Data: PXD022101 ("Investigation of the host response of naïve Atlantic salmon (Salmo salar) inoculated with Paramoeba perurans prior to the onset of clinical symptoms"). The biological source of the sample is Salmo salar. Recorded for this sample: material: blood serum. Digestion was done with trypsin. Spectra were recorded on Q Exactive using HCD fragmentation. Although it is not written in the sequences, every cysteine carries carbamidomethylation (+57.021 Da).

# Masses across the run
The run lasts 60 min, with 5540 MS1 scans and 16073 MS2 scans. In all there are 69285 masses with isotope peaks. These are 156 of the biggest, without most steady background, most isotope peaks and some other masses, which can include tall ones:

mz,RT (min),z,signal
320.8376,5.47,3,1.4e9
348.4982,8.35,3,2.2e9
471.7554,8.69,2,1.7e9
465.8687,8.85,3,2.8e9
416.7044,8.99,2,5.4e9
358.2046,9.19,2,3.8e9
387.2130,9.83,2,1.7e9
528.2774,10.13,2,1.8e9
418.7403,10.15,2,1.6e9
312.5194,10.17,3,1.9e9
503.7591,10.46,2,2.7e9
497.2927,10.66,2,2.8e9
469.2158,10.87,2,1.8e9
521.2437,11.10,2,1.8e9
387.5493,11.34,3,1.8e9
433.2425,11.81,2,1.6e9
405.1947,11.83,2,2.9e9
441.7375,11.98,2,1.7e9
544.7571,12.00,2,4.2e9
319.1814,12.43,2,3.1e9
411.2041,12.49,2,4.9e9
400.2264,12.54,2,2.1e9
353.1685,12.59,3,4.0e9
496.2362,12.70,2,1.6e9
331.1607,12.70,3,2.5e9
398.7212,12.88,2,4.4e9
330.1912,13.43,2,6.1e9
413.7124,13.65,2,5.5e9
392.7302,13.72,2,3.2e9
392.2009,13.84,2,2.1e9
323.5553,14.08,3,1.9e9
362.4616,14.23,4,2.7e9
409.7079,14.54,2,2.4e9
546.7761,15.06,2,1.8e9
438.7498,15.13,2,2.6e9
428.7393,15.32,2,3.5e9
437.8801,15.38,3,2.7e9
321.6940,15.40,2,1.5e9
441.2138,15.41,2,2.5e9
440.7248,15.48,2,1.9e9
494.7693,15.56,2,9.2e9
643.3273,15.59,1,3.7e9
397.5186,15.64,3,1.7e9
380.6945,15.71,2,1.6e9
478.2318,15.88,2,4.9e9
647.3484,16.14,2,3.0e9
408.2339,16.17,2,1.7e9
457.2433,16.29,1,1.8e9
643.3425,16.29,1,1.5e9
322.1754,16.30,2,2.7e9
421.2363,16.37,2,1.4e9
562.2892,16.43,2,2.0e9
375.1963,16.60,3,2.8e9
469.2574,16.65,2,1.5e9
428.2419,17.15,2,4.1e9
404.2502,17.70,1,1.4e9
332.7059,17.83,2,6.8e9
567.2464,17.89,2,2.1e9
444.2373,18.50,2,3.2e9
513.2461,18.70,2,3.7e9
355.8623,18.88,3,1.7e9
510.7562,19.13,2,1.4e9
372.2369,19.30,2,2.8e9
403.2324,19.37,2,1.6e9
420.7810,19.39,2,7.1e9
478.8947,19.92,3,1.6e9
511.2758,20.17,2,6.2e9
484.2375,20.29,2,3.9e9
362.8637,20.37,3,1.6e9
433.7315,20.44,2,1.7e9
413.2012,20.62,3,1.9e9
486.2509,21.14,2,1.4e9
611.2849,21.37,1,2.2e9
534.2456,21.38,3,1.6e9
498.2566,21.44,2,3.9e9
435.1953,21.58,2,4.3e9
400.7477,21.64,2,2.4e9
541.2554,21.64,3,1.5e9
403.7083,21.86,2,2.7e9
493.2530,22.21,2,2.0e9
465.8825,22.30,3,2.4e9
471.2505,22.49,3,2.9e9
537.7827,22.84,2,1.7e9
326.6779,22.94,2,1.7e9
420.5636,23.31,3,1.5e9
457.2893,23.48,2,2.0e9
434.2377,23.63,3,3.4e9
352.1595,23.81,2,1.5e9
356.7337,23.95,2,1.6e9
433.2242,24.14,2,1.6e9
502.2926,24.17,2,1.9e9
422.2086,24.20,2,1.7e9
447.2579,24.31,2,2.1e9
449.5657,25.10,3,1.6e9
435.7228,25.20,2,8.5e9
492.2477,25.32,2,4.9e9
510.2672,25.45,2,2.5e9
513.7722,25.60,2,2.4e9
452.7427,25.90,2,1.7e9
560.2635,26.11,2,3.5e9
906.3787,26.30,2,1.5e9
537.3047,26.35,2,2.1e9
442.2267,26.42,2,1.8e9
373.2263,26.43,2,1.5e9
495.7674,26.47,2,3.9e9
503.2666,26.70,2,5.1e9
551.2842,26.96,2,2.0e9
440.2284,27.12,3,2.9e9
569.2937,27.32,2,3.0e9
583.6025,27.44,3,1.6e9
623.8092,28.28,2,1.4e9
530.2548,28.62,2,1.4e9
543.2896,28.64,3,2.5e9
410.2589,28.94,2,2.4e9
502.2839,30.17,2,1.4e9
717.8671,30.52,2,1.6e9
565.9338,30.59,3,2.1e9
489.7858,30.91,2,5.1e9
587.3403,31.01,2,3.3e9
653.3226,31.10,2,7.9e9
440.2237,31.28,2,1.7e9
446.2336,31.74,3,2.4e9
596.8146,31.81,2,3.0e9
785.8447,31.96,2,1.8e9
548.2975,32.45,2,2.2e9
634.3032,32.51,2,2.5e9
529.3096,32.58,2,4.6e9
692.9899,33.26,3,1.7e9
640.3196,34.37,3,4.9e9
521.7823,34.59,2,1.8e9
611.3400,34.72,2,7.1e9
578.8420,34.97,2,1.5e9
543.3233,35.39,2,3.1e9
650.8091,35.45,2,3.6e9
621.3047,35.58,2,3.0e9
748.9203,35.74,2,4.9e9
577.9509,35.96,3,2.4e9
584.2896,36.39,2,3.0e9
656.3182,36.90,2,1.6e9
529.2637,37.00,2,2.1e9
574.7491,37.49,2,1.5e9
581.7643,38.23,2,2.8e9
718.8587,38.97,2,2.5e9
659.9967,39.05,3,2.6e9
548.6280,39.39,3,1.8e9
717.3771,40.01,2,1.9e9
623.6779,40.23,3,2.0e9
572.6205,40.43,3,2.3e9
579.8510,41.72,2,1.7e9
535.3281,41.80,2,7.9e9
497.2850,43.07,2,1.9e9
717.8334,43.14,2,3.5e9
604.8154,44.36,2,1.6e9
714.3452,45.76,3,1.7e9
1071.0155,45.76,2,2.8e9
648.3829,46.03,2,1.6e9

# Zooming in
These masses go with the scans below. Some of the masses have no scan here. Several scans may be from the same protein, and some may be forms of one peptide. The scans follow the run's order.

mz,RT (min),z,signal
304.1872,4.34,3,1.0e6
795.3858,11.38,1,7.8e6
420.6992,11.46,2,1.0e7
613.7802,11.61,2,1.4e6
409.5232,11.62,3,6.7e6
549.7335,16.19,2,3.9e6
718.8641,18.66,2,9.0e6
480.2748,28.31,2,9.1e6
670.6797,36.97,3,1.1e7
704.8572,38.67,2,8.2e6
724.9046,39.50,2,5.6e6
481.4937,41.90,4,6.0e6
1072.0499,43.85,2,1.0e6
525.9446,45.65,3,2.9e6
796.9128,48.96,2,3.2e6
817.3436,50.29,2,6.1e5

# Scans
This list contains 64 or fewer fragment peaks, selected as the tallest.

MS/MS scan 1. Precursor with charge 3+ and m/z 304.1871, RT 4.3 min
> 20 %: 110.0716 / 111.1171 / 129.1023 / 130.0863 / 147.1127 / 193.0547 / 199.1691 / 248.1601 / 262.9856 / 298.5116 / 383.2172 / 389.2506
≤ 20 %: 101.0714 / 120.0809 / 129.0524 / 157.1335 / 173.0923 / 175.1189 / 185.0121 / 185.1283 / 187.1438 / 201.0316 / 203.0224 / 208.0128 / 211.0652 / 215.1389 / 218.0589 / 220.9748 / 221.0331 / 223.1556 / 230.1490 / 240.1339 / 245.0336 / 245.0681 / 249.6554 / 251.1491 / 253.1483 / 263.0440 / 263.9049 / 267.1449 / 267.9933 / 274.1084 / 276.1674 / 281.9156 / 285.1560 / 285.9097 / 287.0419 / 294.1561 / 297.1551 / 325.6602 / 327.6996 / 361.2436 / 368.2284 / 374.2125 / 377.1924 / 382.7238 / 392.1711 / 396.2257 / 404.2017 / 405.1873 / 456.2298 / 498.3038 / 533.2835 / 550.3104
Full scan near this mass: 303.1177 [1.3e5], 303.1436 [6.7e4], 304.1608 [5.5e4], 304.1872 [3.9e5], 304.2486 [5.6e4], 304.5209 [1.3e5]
Shortlist:
- KQGVHLTK (0.99)
Source protein: Complement C4-B (LOC106581002, A0A1S3NRS7)
Explained peaks: 101.0714 = Imm-Q, 110.0716 = Imm-H, 120.0809 = b2-H2O^2, 129.1023 = y1-H2O, 130.0863 = y1-NH3, 147.1127 = y1, 230.1490 = y2-H2O, 240.1339 = b2-NH3, 248.1601 = y2, 249.6554 = y4^2, 267.1449 = b5-NH3^2, 285.1560 = int(QGV), 294.1561 = int(GVH), 297.1551 = b3-NH3, 298.5116 = precursor-NH3^3, 327.6996 = y6^2, 361.2436 = y3, 374.2125 = b7-NH3^2, 382.7238 = b7^2, 383.2172 = y7-NH3^2, 396.2257 = b4-NH3, 498.3038 = y4, 533.2835 = b5-NH3, 550.3104 = b5

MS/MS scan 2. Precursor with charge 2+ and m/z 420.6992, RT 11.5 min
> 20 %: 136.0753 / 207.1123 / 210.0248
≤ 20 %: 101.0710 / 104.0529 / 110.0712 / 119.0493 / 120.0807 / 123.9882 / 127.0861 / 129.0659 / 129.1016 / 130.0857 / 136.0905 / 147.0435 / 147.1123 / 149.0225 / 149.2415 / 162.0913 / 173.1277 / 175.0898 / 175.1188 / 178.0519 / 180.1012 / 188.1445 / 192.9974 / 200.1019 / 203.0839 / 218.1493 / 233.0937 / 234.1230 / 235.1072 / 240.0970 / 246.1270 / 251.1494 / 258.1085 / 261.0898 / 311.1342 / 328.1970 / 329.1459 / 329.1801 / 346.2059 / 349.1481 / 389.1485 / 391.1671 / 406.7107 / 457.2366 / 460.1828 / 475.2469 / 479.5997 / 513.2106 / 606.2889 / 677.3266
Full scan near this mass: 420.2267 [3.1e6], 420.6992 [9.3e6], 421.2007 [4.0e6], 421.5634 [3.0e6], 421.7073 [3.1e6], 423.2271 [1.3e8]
Shortlist:
- YAMEQAK (0.99)
Source protein: Complement C4-B (LOC106581002, A0A1S3NRS7)
Explained peaks: 101.0710 = Imm-Q, 104.0529 = Imm-M, 129.1016 = y1-H2O, 130.0857 = y1-NH3, 136.0753 = Imm-Y, 147.1123 = y1, 175.0898 = int(AM-CO), 200.1019 = int(QA), 203.0839 = int(AM), 207.1123 = a2, 218.1493 = y2, 233.0937 = int(ME-CO), 235.1072 = b2, 240.0970 = int(EQ-H2O), 258.1085 = int(EQ), 261.0898 = int(ME), 311.1342 = int(EQA-H2O), 328.1970 = y3-H2O, 329.1459 = int(EQA), 329.1801 = y3-NH3, 346.2059 = y3, 389.1485 = int(MEQ), 457.2366 = y4-H2O, 460.1828 = int(AMEQ), 475.2469 = y4, 606.2889 = y5, 677.3266 = y6

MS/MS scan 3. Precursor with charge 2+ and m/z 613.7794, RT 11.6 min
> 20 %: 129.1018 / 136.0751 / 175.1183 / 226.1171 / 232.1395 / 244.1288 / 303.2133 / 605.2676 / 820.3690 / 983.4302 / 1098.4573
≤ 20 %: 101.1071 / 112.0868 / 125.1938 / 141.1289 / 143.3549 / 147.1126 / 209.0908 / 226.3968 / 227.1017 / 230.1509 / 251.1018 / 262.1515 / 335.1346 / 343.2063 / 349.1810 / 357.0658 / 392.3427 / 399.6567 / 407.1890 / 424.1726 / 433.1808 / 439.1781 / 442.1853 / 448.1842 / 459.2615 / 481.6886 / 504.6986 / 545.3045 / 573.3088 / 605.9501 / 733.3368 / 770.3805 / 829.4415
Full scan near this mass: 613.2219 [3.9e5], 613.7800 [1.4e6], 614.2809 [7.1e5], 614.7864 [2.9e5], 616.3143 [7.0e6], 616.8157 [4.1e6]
Shortlist:
- KDYSCNNIGR (0.99)
Source protein: Complement C4-B (LOC106581002, A0A1S3NRS7)
Explained peaks: 101.1071 = a1, 112.0868 = Imm-R-NH3, 136.0751 = Imm-Y, 175.1183 = y1, 226.1171 = b2-H2O, 227.1017 = b2-NH3, 232.1395 = y2, 244.1288 = b2, 251.1018 = int(YS), 407.1890 = b3, 459.2615 = y4, 573.3088 = y5, 605.2676 = precursor-NH3^2, 733.3368 = y6, 820.3690 = y7, 983.4302 = y8, 1098.4573 = y9

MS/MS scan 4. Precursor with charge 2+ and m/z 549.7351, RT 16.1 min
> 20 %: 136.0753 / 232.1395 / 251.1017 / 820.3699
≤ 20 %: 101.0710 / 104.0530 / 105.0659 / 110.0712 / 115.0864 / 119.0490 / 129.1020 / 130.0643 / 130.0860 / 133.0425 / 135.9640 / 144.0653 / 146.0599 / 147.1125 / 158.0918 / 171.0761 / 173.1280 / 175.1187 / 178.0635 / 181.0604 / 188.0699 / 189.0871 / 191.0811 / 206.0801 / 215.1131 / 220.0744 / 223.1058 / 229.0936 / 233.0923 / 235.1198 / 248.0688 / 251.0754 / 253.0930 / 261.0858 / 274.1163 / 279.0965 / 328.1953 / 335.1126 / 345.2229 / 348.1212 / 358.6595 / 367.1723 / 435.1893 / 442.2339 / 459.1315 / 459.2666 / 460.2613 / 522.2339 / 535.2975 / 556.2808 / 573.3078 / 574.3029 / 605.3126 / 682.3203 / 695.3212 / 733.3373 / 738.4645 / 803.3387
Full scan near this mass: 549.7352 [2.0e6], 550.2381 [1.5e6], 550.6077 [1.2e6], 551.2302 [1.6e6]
Against scan 3, the neutral mass is about 128.09 Da lighter. The peaks in common include that scan's y1, y2, y4, y5, y6 and y7. Shifted by that mass: that scan's b3 to 279.0965 (b2 here).
Shortlist:
- DYSCNNIGR (0.99)
Source protein: Complement C4-B (LOC106581002, A0A1S3NRS7)
Explained peaks: 133.0425 = Imm-C(cam), 136.0753 = Imm-Y, 158.0918 = y1-NH3, 175.1187 = y1, 215.1131 = y2-NH3, 220.0744 = int(SC-CO), 229.0936 = int(NN), 232.1395 = y2, 248.0688 = int(SC), 251.1017 = a2, 261.0858 = b2-H2O, 279.0965 = b2, 328.1953 = y3-NH3, 345.2229 = y3, 348.1212 = b3-H2O, 358.6595 = y6-NH3^2, 367.1723 = y6^2, 459.2666 = y4, 556.2808 = y5-NH3, 573.3078 = y5, 733.3373 = y6, 803.3387 = y7-NH3, 820.3699 = y7

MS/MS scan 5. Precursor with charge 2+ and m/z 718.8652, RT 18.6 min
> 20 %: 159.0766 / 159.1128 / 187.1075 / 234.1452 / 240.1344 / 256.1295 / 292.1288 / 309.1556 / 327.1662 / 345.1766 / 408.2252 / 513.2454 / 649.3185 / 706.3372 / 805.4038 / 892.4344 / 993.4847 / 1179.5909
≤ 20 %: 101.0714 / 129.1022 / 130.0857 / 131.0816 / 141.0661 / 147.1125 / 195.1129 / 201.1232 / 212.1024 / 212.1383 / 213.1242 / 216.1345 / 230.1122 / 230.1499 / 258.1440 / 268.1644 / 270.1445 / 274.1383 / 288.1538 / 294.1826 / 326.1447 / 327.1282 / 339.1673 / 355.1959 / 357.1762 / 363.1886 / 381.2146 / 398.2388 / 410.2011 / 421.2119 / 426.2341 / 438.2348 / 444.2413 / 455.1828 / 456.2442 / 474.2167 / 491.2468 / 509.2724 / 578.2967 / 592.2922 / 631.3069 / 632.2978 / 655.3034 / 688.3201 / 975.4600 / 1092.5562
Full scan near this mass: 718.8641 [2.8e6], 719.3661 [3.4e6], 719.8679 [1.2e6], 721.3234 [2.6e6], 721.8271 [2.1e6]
Shortlist:
- ASVSVTSVGGTQESK (0.99)
Source protein: Complement C4-B (LOC106581002, A0A1S3NRS7)
Explained peaks: 101.0714 = Imm-Q, 129.1022 = y1-H2O, 130.0857 = y1-NH3, 131.0816 = a2, 141.0661 = b2-H2O, 147.1125 = y1, 159.0766 = b2, 159.1128 = int(SV-CO), 187.1075 = int(SV), 201.1232 = int(VT), 212.1024 = int(TQ-H2O), 216.1345 = y2-H2O, 230.1122 = int(TQ), 230.1499 = a3, 234.1452 = y2, 240.1344 = b3-H2O, 256.1295 = int(SVS-H2O), 258.1440 = b3, 270.1445 = int(SVT-H2O), 274.1383 = int(SVS), 288.1538 = int(SVT), 327.1662 = b4-H2O, 345.1766 = b4, 363.1886 = y3, 426.2341 = b5-H2O, 444.2413 = b5, 474.2167 = y4-NH3, 491.2468 = y4, 592.2922 = y5, 631.3069 = y6-H2O, 632.2978 = y6-NH3, 649.3185 = y6, 688.3201 = y7-H2O, 706.3372 = y7, 805.4038 = y8, 892.4344 = y9, 975.4600 = y10-H2O, 993.4847 = y10, 1092.5562 = y11, 1179.5909 = y12

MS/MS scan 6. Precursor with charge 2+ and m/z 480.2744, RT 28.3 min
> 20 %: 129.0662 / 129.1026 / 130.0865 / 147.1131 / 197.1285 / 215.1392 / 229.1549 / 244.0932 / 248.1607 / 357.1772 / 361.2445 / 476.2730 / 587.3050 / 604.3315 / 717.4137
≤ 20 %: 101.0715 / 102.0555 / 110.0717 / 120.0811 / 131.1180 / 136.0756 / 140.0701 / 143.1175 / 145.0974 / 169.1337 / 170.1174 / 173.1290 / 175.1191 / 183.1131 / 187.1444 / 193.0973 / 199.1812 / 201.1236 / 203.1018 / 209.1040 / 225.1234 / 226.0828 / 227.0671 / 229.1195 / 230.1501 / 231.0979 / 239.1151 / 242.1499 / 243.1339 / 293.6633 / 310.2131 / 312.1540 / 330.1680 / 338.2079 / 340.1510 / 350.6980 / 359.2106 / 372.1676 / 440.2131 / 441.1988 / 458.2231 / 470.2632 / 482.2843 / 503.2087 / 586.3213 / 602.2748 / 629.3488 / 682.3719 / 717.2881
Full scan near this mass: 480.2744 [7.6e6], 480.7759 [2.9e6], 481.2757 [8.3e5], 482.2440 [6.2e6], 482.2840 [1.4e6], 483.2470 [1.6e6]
Shortlist:
- EIIQDLTK (0.99)
Source protein: Plastin-2 (LOC106586483, A0A1S3PNW8)
Explained peaks: 101.0715 = Imm-Q, 102.0555 = a1, 129.1026 = y1-H2O, 130.0865 = y1-NH3, 147.1131 = y1, 201.1236 = int(DL-CO), 215.1392 = a2, 225.1234 = b2-H2O, 229.1195 = int(DL), 230.1501 = y2-H2O, 242.1499 = int(IQ), 243.1339 = b2, 244.0932 = int(QD), 248.1607 = y2, 293.6633 = y5-H2O^2, 312.1540 = int(DLT-H2O), 330.1680 = int(DLT), 338.2079 = b3-H2O, 350.6980 = y6-NH3^2, 357.1772 = int(IQD), 359.2106 = y6^2, 361.2445 = y3, 458.2231 = int(QDLT), 470.2632 = int(IIQD), 476.2730 = y4, 586.3213 = y5-H2O, 587.3050 = y5-NH3, 604.3315 = y5, 717.4137 = y6

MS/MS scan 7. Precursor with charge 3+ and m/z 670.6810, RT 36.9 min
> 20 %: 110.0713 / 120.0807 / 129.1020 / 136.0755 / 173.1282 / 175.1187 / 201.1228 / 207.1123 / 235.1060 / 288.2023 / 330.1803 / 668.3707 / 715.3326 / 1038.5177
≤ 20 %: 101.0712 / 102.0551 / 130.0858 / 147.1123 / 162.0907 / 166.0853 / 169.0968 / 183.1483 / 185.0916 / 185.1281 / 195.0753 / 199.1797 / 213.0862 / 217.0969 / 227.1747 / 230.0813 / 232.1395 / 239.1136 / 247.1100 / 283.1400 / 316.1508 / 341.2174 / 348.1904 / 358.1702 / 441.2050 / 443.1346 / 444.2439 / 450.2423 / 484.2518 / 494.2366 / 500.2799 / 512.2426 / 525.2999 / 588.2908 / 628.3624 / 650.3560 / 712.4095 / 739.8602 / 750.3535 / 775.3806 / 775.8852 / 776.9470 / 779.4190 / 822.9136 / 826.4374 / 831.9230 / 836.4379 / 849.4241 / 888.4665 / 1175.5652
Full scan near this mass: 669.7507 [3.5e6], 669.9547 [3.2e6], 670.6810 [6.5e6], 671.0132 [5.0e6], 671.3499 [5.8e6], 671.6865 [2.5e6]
Shortlist:
- FSILATTTHPDGTPAPDLR (0.99)
Source protein: Complement C4-B (LOC106581002, A0A1S3NRS7)
Explained peaks: 110.0713 = Imm-H, 120.0807 = Imm-F, 169.0968 = int(PA), 173.1282 = int(SI-CO), 175.1187 = y1, 185.0916 = int(PD-CO), 185.1281 = int(LA), 199.1797 = int(IL-CO), 201.1228 = int(SI), 207.1123 = a2, 213.0862 = int(PD), 217.0969 = b2-H2O, 227.1747 = int(IL), 235.1060 = b2, 239.1136 = int(TH), 288.2023 = y2, 330.1803 = b3-H2O, 348.1904 = b3, 441.2050 = int(TTTH), 500.2799 = y4, 588.2908 = y11^2, 650.3560 = y6-H2O, 668.3707 = y6, 739.8602 = y14^2, 775.3806 = y15^2, 775.8852 = y15^2 M+1, 822.9136 = y16-H2O^2, 826.4374 = y8, 831.9230 = y16^2, 888.4665 = y17^2, 1038.5177 = y10, 1175.5652 = y11

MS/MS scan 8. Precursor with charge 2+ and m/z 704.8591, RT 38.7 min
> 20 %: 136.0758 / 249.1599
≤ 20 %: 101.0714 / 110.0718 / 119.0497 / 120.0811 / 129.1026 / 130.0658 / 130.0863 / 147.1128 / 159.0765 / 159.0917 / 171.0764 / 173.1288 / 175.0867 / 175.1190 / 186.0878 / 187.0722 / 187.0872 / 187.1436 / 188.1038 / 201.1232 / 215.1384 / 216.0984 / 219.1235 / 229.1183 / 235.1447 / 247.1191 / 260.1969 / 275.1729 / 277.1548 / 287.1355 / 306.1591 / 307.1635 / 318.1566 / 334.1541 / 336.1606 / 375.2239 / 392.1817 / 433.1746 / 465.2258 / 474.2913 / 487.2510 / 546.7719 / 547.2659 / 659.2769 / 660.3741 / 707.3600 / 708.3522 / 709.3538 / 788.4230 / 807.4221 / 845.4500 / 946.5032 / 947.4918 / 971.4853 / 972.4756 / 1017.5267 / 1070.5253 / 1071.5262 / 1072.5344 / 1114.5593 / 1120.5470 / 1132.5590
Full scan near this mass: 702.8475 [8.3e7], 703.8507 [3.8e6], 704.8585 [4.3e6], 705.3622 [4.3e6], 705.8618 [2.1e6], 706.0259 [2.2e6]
Shortlist:
- YLDATGQWVDLK (0.99)
Source protein: a variant or close relative of Complement C4-B (LOC106581002, A0A1S3NRS7)
Explained peaks: 101.0714 = Imm-Q, 129.1026 = y1-H2O, 130.0863 = y1-NH3, 136.0758 = Imm-Y, 147.1128 = y1, 159.0765 = int(TG), 159.0917 = Imm-W, 186.0878 = int(GQ), 187.0722 = int(DA), 201.1232 = int(LD-CO), 229.1183 = int(LD), 249.1599 = a2, 260.1969 = y2, 277.1548 = b2, 287.1355 = int(TGQ), 375.2239 = y3, 392.1817 = b3, 474.2913 = y4, 660.3741 = y5, 788.4230 = y6, 845.4500 = y7, 946.5032 = y8, 1017.5267 = y9, 1114.5593 = y10-H2O, 1132.5590 = y10

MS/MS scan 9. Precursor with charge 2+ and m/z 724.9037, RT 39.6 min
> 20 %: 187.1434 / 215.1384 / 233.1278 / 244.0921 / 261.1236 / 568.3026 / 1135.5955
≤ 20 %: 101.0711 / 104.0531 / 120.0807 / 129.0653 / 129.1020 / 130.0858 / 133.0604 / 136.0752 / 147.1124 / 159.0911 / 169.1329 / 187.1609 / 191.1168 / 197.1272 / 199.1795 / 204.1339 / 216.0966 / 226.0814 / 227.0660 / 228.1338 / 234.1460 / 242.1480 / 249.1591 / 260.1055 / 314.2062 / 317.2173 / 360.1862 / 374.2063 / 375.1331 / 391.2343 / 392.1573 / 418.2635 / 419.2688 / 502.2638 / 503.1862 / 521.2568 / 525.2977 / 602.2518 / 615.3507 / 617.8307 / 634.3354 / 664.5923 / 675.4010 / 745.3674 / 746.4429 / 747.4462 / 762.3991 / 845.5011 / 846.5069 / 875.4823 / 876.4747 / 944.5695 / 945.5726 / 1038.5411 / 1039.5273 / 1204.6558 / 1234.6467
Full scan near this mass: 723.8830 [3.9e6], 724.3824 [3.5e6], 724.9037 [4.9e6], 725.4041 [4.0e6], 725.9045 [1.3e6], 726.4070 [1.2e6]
Shortlist:
- TIVPYIQLSAESK (0.99)
Source protein: Complement C4-B (LOC106581002, A0A1S3NRS7)
Explained peaks: 101.0711 = Imm-Q, 129.1020 = y1-H2O, 130.0858 = y1-NH3, 136.0752 = Imm-Y, 147.1124 = y1, 187.1434 = a2, 197.1272 = b2-H2O, 215.1384 = b2, 233.1278 = int(PY-CO), 234.1460 = y2, 242.1480 = int(IQ), 261.1236 = int(PY), 314.2062 = b3, 374.2063 = int(PYI), 502.2638 = int(PYIQ), 521.2568 = y5, 568.3026 = y10^2, 615.3507 = int(PYIQL), 617.8307 = y11^2, 634.3354 = y6, 745.3674 = y7-NH3, 762.3991 = y7, 875.4823 = y8, 1038.5411 = y9, 1135.5955 = y10, 1234.6467 = y11
Further peaks fit a co-eluting peptide: DQMQVVAGSLTLGK (2+, m/z 723.88): 204.1339 = y2, 244.0921 = b2, 317.2173 = y3, 375.1331 = b3, 418.2635 = y4, 675.4010 = y7, 746.4429 = y8, 845.5011 = y9, 944.5695 = y10

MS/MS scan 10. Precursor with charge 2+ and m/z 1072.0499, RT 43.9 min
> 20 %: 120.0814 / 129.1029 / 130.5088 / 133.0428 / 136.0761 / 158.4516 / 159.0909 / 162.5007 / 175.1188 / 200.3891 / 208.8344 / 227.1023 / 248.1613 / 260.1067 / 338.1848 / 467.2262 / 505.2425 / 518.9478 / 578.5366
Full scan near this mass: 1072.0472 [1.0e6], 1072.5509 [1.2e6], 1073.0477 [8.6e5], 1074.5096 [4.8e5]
Shortlist: unidentified

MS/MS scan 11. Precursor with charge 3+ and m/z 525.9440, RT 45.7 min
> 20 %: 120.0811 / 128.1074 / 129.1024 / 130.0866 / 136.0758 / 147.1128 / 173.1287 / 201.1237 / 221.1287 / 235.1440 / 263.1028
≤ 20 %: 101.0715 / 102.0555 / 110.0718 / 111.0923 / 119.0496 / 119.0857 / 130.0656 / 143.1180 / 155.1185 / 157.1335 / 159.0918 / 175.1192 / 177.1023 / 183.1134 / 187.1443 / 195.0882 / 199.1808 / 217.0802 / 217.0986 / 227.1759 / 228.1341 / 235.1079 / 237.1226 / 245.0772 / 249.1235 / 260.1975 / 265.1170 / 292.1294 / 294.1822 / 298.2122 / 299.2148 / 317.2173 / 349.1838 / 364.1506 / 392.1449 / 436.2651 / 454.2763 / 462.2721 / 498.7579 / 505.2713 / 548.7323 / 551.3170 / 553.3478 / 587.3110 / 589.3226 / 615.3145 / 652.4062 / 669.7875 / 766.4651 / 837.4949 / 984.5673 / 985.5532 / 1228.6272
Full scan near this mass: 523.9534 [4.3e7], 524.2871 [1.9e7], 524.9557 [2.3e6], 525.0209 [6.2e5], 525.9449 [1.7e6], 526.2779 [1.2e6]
Shortlist:
- VTFDEFANVVHGLK (0.99)
Source protein: Plastin-2 (LOC106586483, A0A1S3PNW8) (or a close relative)
Explained peaks: 102.0555 = Imm-E, 110.0718 = Imm-H, 120.0811 = Imm-F, 129.1024 = y1-H2O, 130.0866 = y1-NH3, 147.1128 = y1, 173.1287 = a2, 183.1134 = b2-H2O, 201.1237 = b2, 260.1975 = y2, 317.2173 = y3, 364.1506 = int(TFD), 392.1449 = int(FDE), 436.2651 = y4-H2O, 454.2763 = y4, 553.3478 = y5, 652.4062 = y6, 766.4651 = y7, 837.4949 = y8, 984.5673 = y9, 1228.6272 = y11

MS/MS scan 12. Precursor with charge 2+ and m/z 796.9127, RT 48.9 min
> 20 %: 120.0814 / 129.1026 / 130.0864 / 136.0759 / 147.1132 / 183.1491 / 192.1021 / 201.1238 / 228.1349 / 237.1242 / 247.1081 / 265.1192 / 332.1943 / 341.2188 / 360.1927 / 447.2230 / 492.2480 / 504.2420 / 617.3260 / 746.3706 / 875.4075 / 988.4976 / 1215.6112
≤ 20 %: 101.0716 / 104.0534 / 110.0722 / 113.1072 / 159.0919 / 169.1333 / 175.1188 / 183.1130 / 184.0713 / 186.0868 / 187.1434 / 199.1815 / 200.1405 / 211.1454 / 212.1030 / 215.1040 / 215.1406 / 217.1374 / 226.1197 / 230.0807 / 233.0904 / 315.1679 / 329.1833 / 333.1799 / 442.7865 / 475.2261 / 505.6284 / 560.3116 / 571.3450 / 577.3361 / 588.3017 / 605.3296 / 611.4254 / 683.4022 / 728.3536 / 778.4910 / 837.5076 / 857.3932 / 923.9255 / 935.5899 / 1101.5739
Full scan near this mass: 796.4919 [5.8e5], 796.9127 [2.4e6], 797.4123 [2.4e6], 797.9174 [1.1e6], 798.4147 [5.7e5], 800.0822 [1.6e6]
Shortlist:
- YTLNILEELGDGQK (0.99)
Source protein: Plastin-2 (LOC106586483, A0A1S3PNW8)
Explained peaks: 101.0716 = Imm-Q, 129.1026 = y1-H2O, 130.0864 = y1-NH3, 136.0759 = Imm-Y, 147.1132 = y1, 186.0868 = int(GQ), 187.1434 = int(TL-CO), 200.1405 = int(LN-CO), 215.1406 = int(TL), 228.1349 = int(LN), 237.1242 = a2, 247.1081 = b2-H2O, 265.1192 = b2, 315.1679 = y3-NH3, 329.1833 = int(TLN), 332.1943 = y3, 341.2188 = int(LNI), 360.1927 = b3-H2O, 447.2230 = y4, 475.2261 = b4-NH3, 492.2480 = b4, 504.2420 = y5, 577.3361 = a5, 588.3017 = b5-NH3, 605.3296 = b5, 617.3260 = y6, 728.3536 = y7-H2O, 746.3706 = y7, 857.3932 = y8-H2O, 875.4075 = y8, 988.4976 = y9, 1101.5739 = y10, 1215.6112 = y11

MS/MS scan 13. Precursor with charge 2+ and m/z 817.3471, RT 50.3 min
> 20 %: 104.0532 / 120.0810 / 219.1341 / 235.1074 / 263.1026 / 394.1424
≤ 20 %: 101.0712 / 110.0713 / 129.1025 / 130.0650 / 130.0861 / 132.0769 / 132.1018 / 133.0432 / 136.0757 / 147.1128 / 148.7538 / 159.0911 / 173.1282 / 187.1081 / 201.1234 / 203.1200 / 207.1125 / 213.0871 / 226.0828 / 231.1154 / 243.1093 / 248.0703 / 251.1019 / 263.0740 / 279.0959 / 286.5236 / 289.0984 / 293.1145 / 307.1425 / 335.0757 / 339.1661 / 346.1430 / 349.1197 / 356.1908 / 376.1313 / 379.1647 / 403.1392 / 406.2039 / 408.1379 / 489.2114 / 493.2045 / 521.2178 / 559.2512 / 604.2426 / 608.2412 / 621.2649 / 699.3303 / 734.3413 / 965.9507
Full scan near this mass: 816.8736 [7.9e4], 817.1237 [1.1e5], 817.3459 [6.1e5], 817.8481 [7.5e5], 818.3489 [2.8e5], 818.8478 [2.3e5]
Shortlist:
- DFMVDYELNQCSI (0.99)
Source protein: Complement C4-B (LOC106581002, A0A1S3NRS7)
Explained peaks: 101.0712 = Imm-Q, 104.0532 = Imm-M, 120.0810 = Imm-F, 132.1018 = y1, 133.0432 = Imm-C(cam), 136.0757 = Imm-Y, 201.1234 = y2-H2O, 203.1200 = int(MV-CO), 219.1341 = y2, 231.1154 = int(MV), 235.1074 = a2, 243.1093 = int(NQ), 248.0703 = int(CS), 251.1019 = int(DY-CO), 263.1026 = b2, 279.0959 = int(DY), 289.0984 = int(QC), 293.1145 = int(YE), 346.1430 = int(MVD), 356.1908 = int(LNQ), 376.1313 = b3-H2O, 379.1647 = y3, 394.1424 = b3, 403.1392 = int(NQC), 408.1379 = int(DYE), 489.2114 = y4-H2O, 604.2426 = y5-NH3, 608.2412 = b5, 621.2649 = y5

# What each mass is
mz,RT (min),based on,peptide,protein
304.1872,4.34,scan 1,KQGVHLTK,Complement C4-B (A0A1S3NRS7)
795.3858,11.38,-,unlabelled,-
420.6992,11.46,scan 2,YAMEQAK,Complement C4-B (A0A1S3NRS7)
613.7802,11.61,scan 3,KDYSCNNIGR,Complement C4-B (A0A1S3NRS7)
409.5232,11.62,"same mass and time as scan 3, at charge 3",KDYSCNNIGR,Complement C4-B (A0A1S3NRS7)
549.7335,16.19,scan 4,DYSCNNIGR,Complement C4-B (A0A1S3NRS7)
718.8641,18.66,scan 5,ASVSVTSVGGTQESK,Complement C4-B (A0A1S3NRS7)
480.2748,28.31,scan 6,EIIQDLTK,Plastin-2 (A0A1S3PNW8)
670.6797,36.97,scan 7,FSILATTTHPDGTPAPDLR,Complement C4-B (A0A1S3NRS7)
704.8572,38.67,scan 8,YLDATGQWVDLK,a variant or close relative of Complement C4-B (A0A1S3NRS7)
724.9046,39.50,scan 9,TIVPYIQLSAESK,Complement C4-B (A0A1S3NRS7)
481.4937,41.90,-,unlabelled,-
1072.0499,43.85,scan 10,unlabelled,-
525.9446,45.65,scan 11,VTFDEFANVVHGLK,Plastin-2 (A0A1S3PNW8) (or a close relative)
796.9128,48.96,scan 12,YTLNILEELGDGQK,Plastin-2 (A0A1S3PNW8)
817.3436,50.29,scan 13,DFMVDYELNQCSI,Complement C4-B (A0A1S3NRS7)

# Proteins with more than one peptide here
- Scans 1, 2, 3, 4, 5, 7, 8, 9 and 13: 9 peptides of Complement C4-B (LOC106581002, A0A1S3NRS7) or of its close relatives.
- Scans 6, 11 and 12: 3 peptides of Plastin-2 (LOC106586483, A0A1S3PNW8). These scans cover residues 53-60, 69-82 and 502-515 of its 626 residues. 1 of the peptides could also come from a close relative.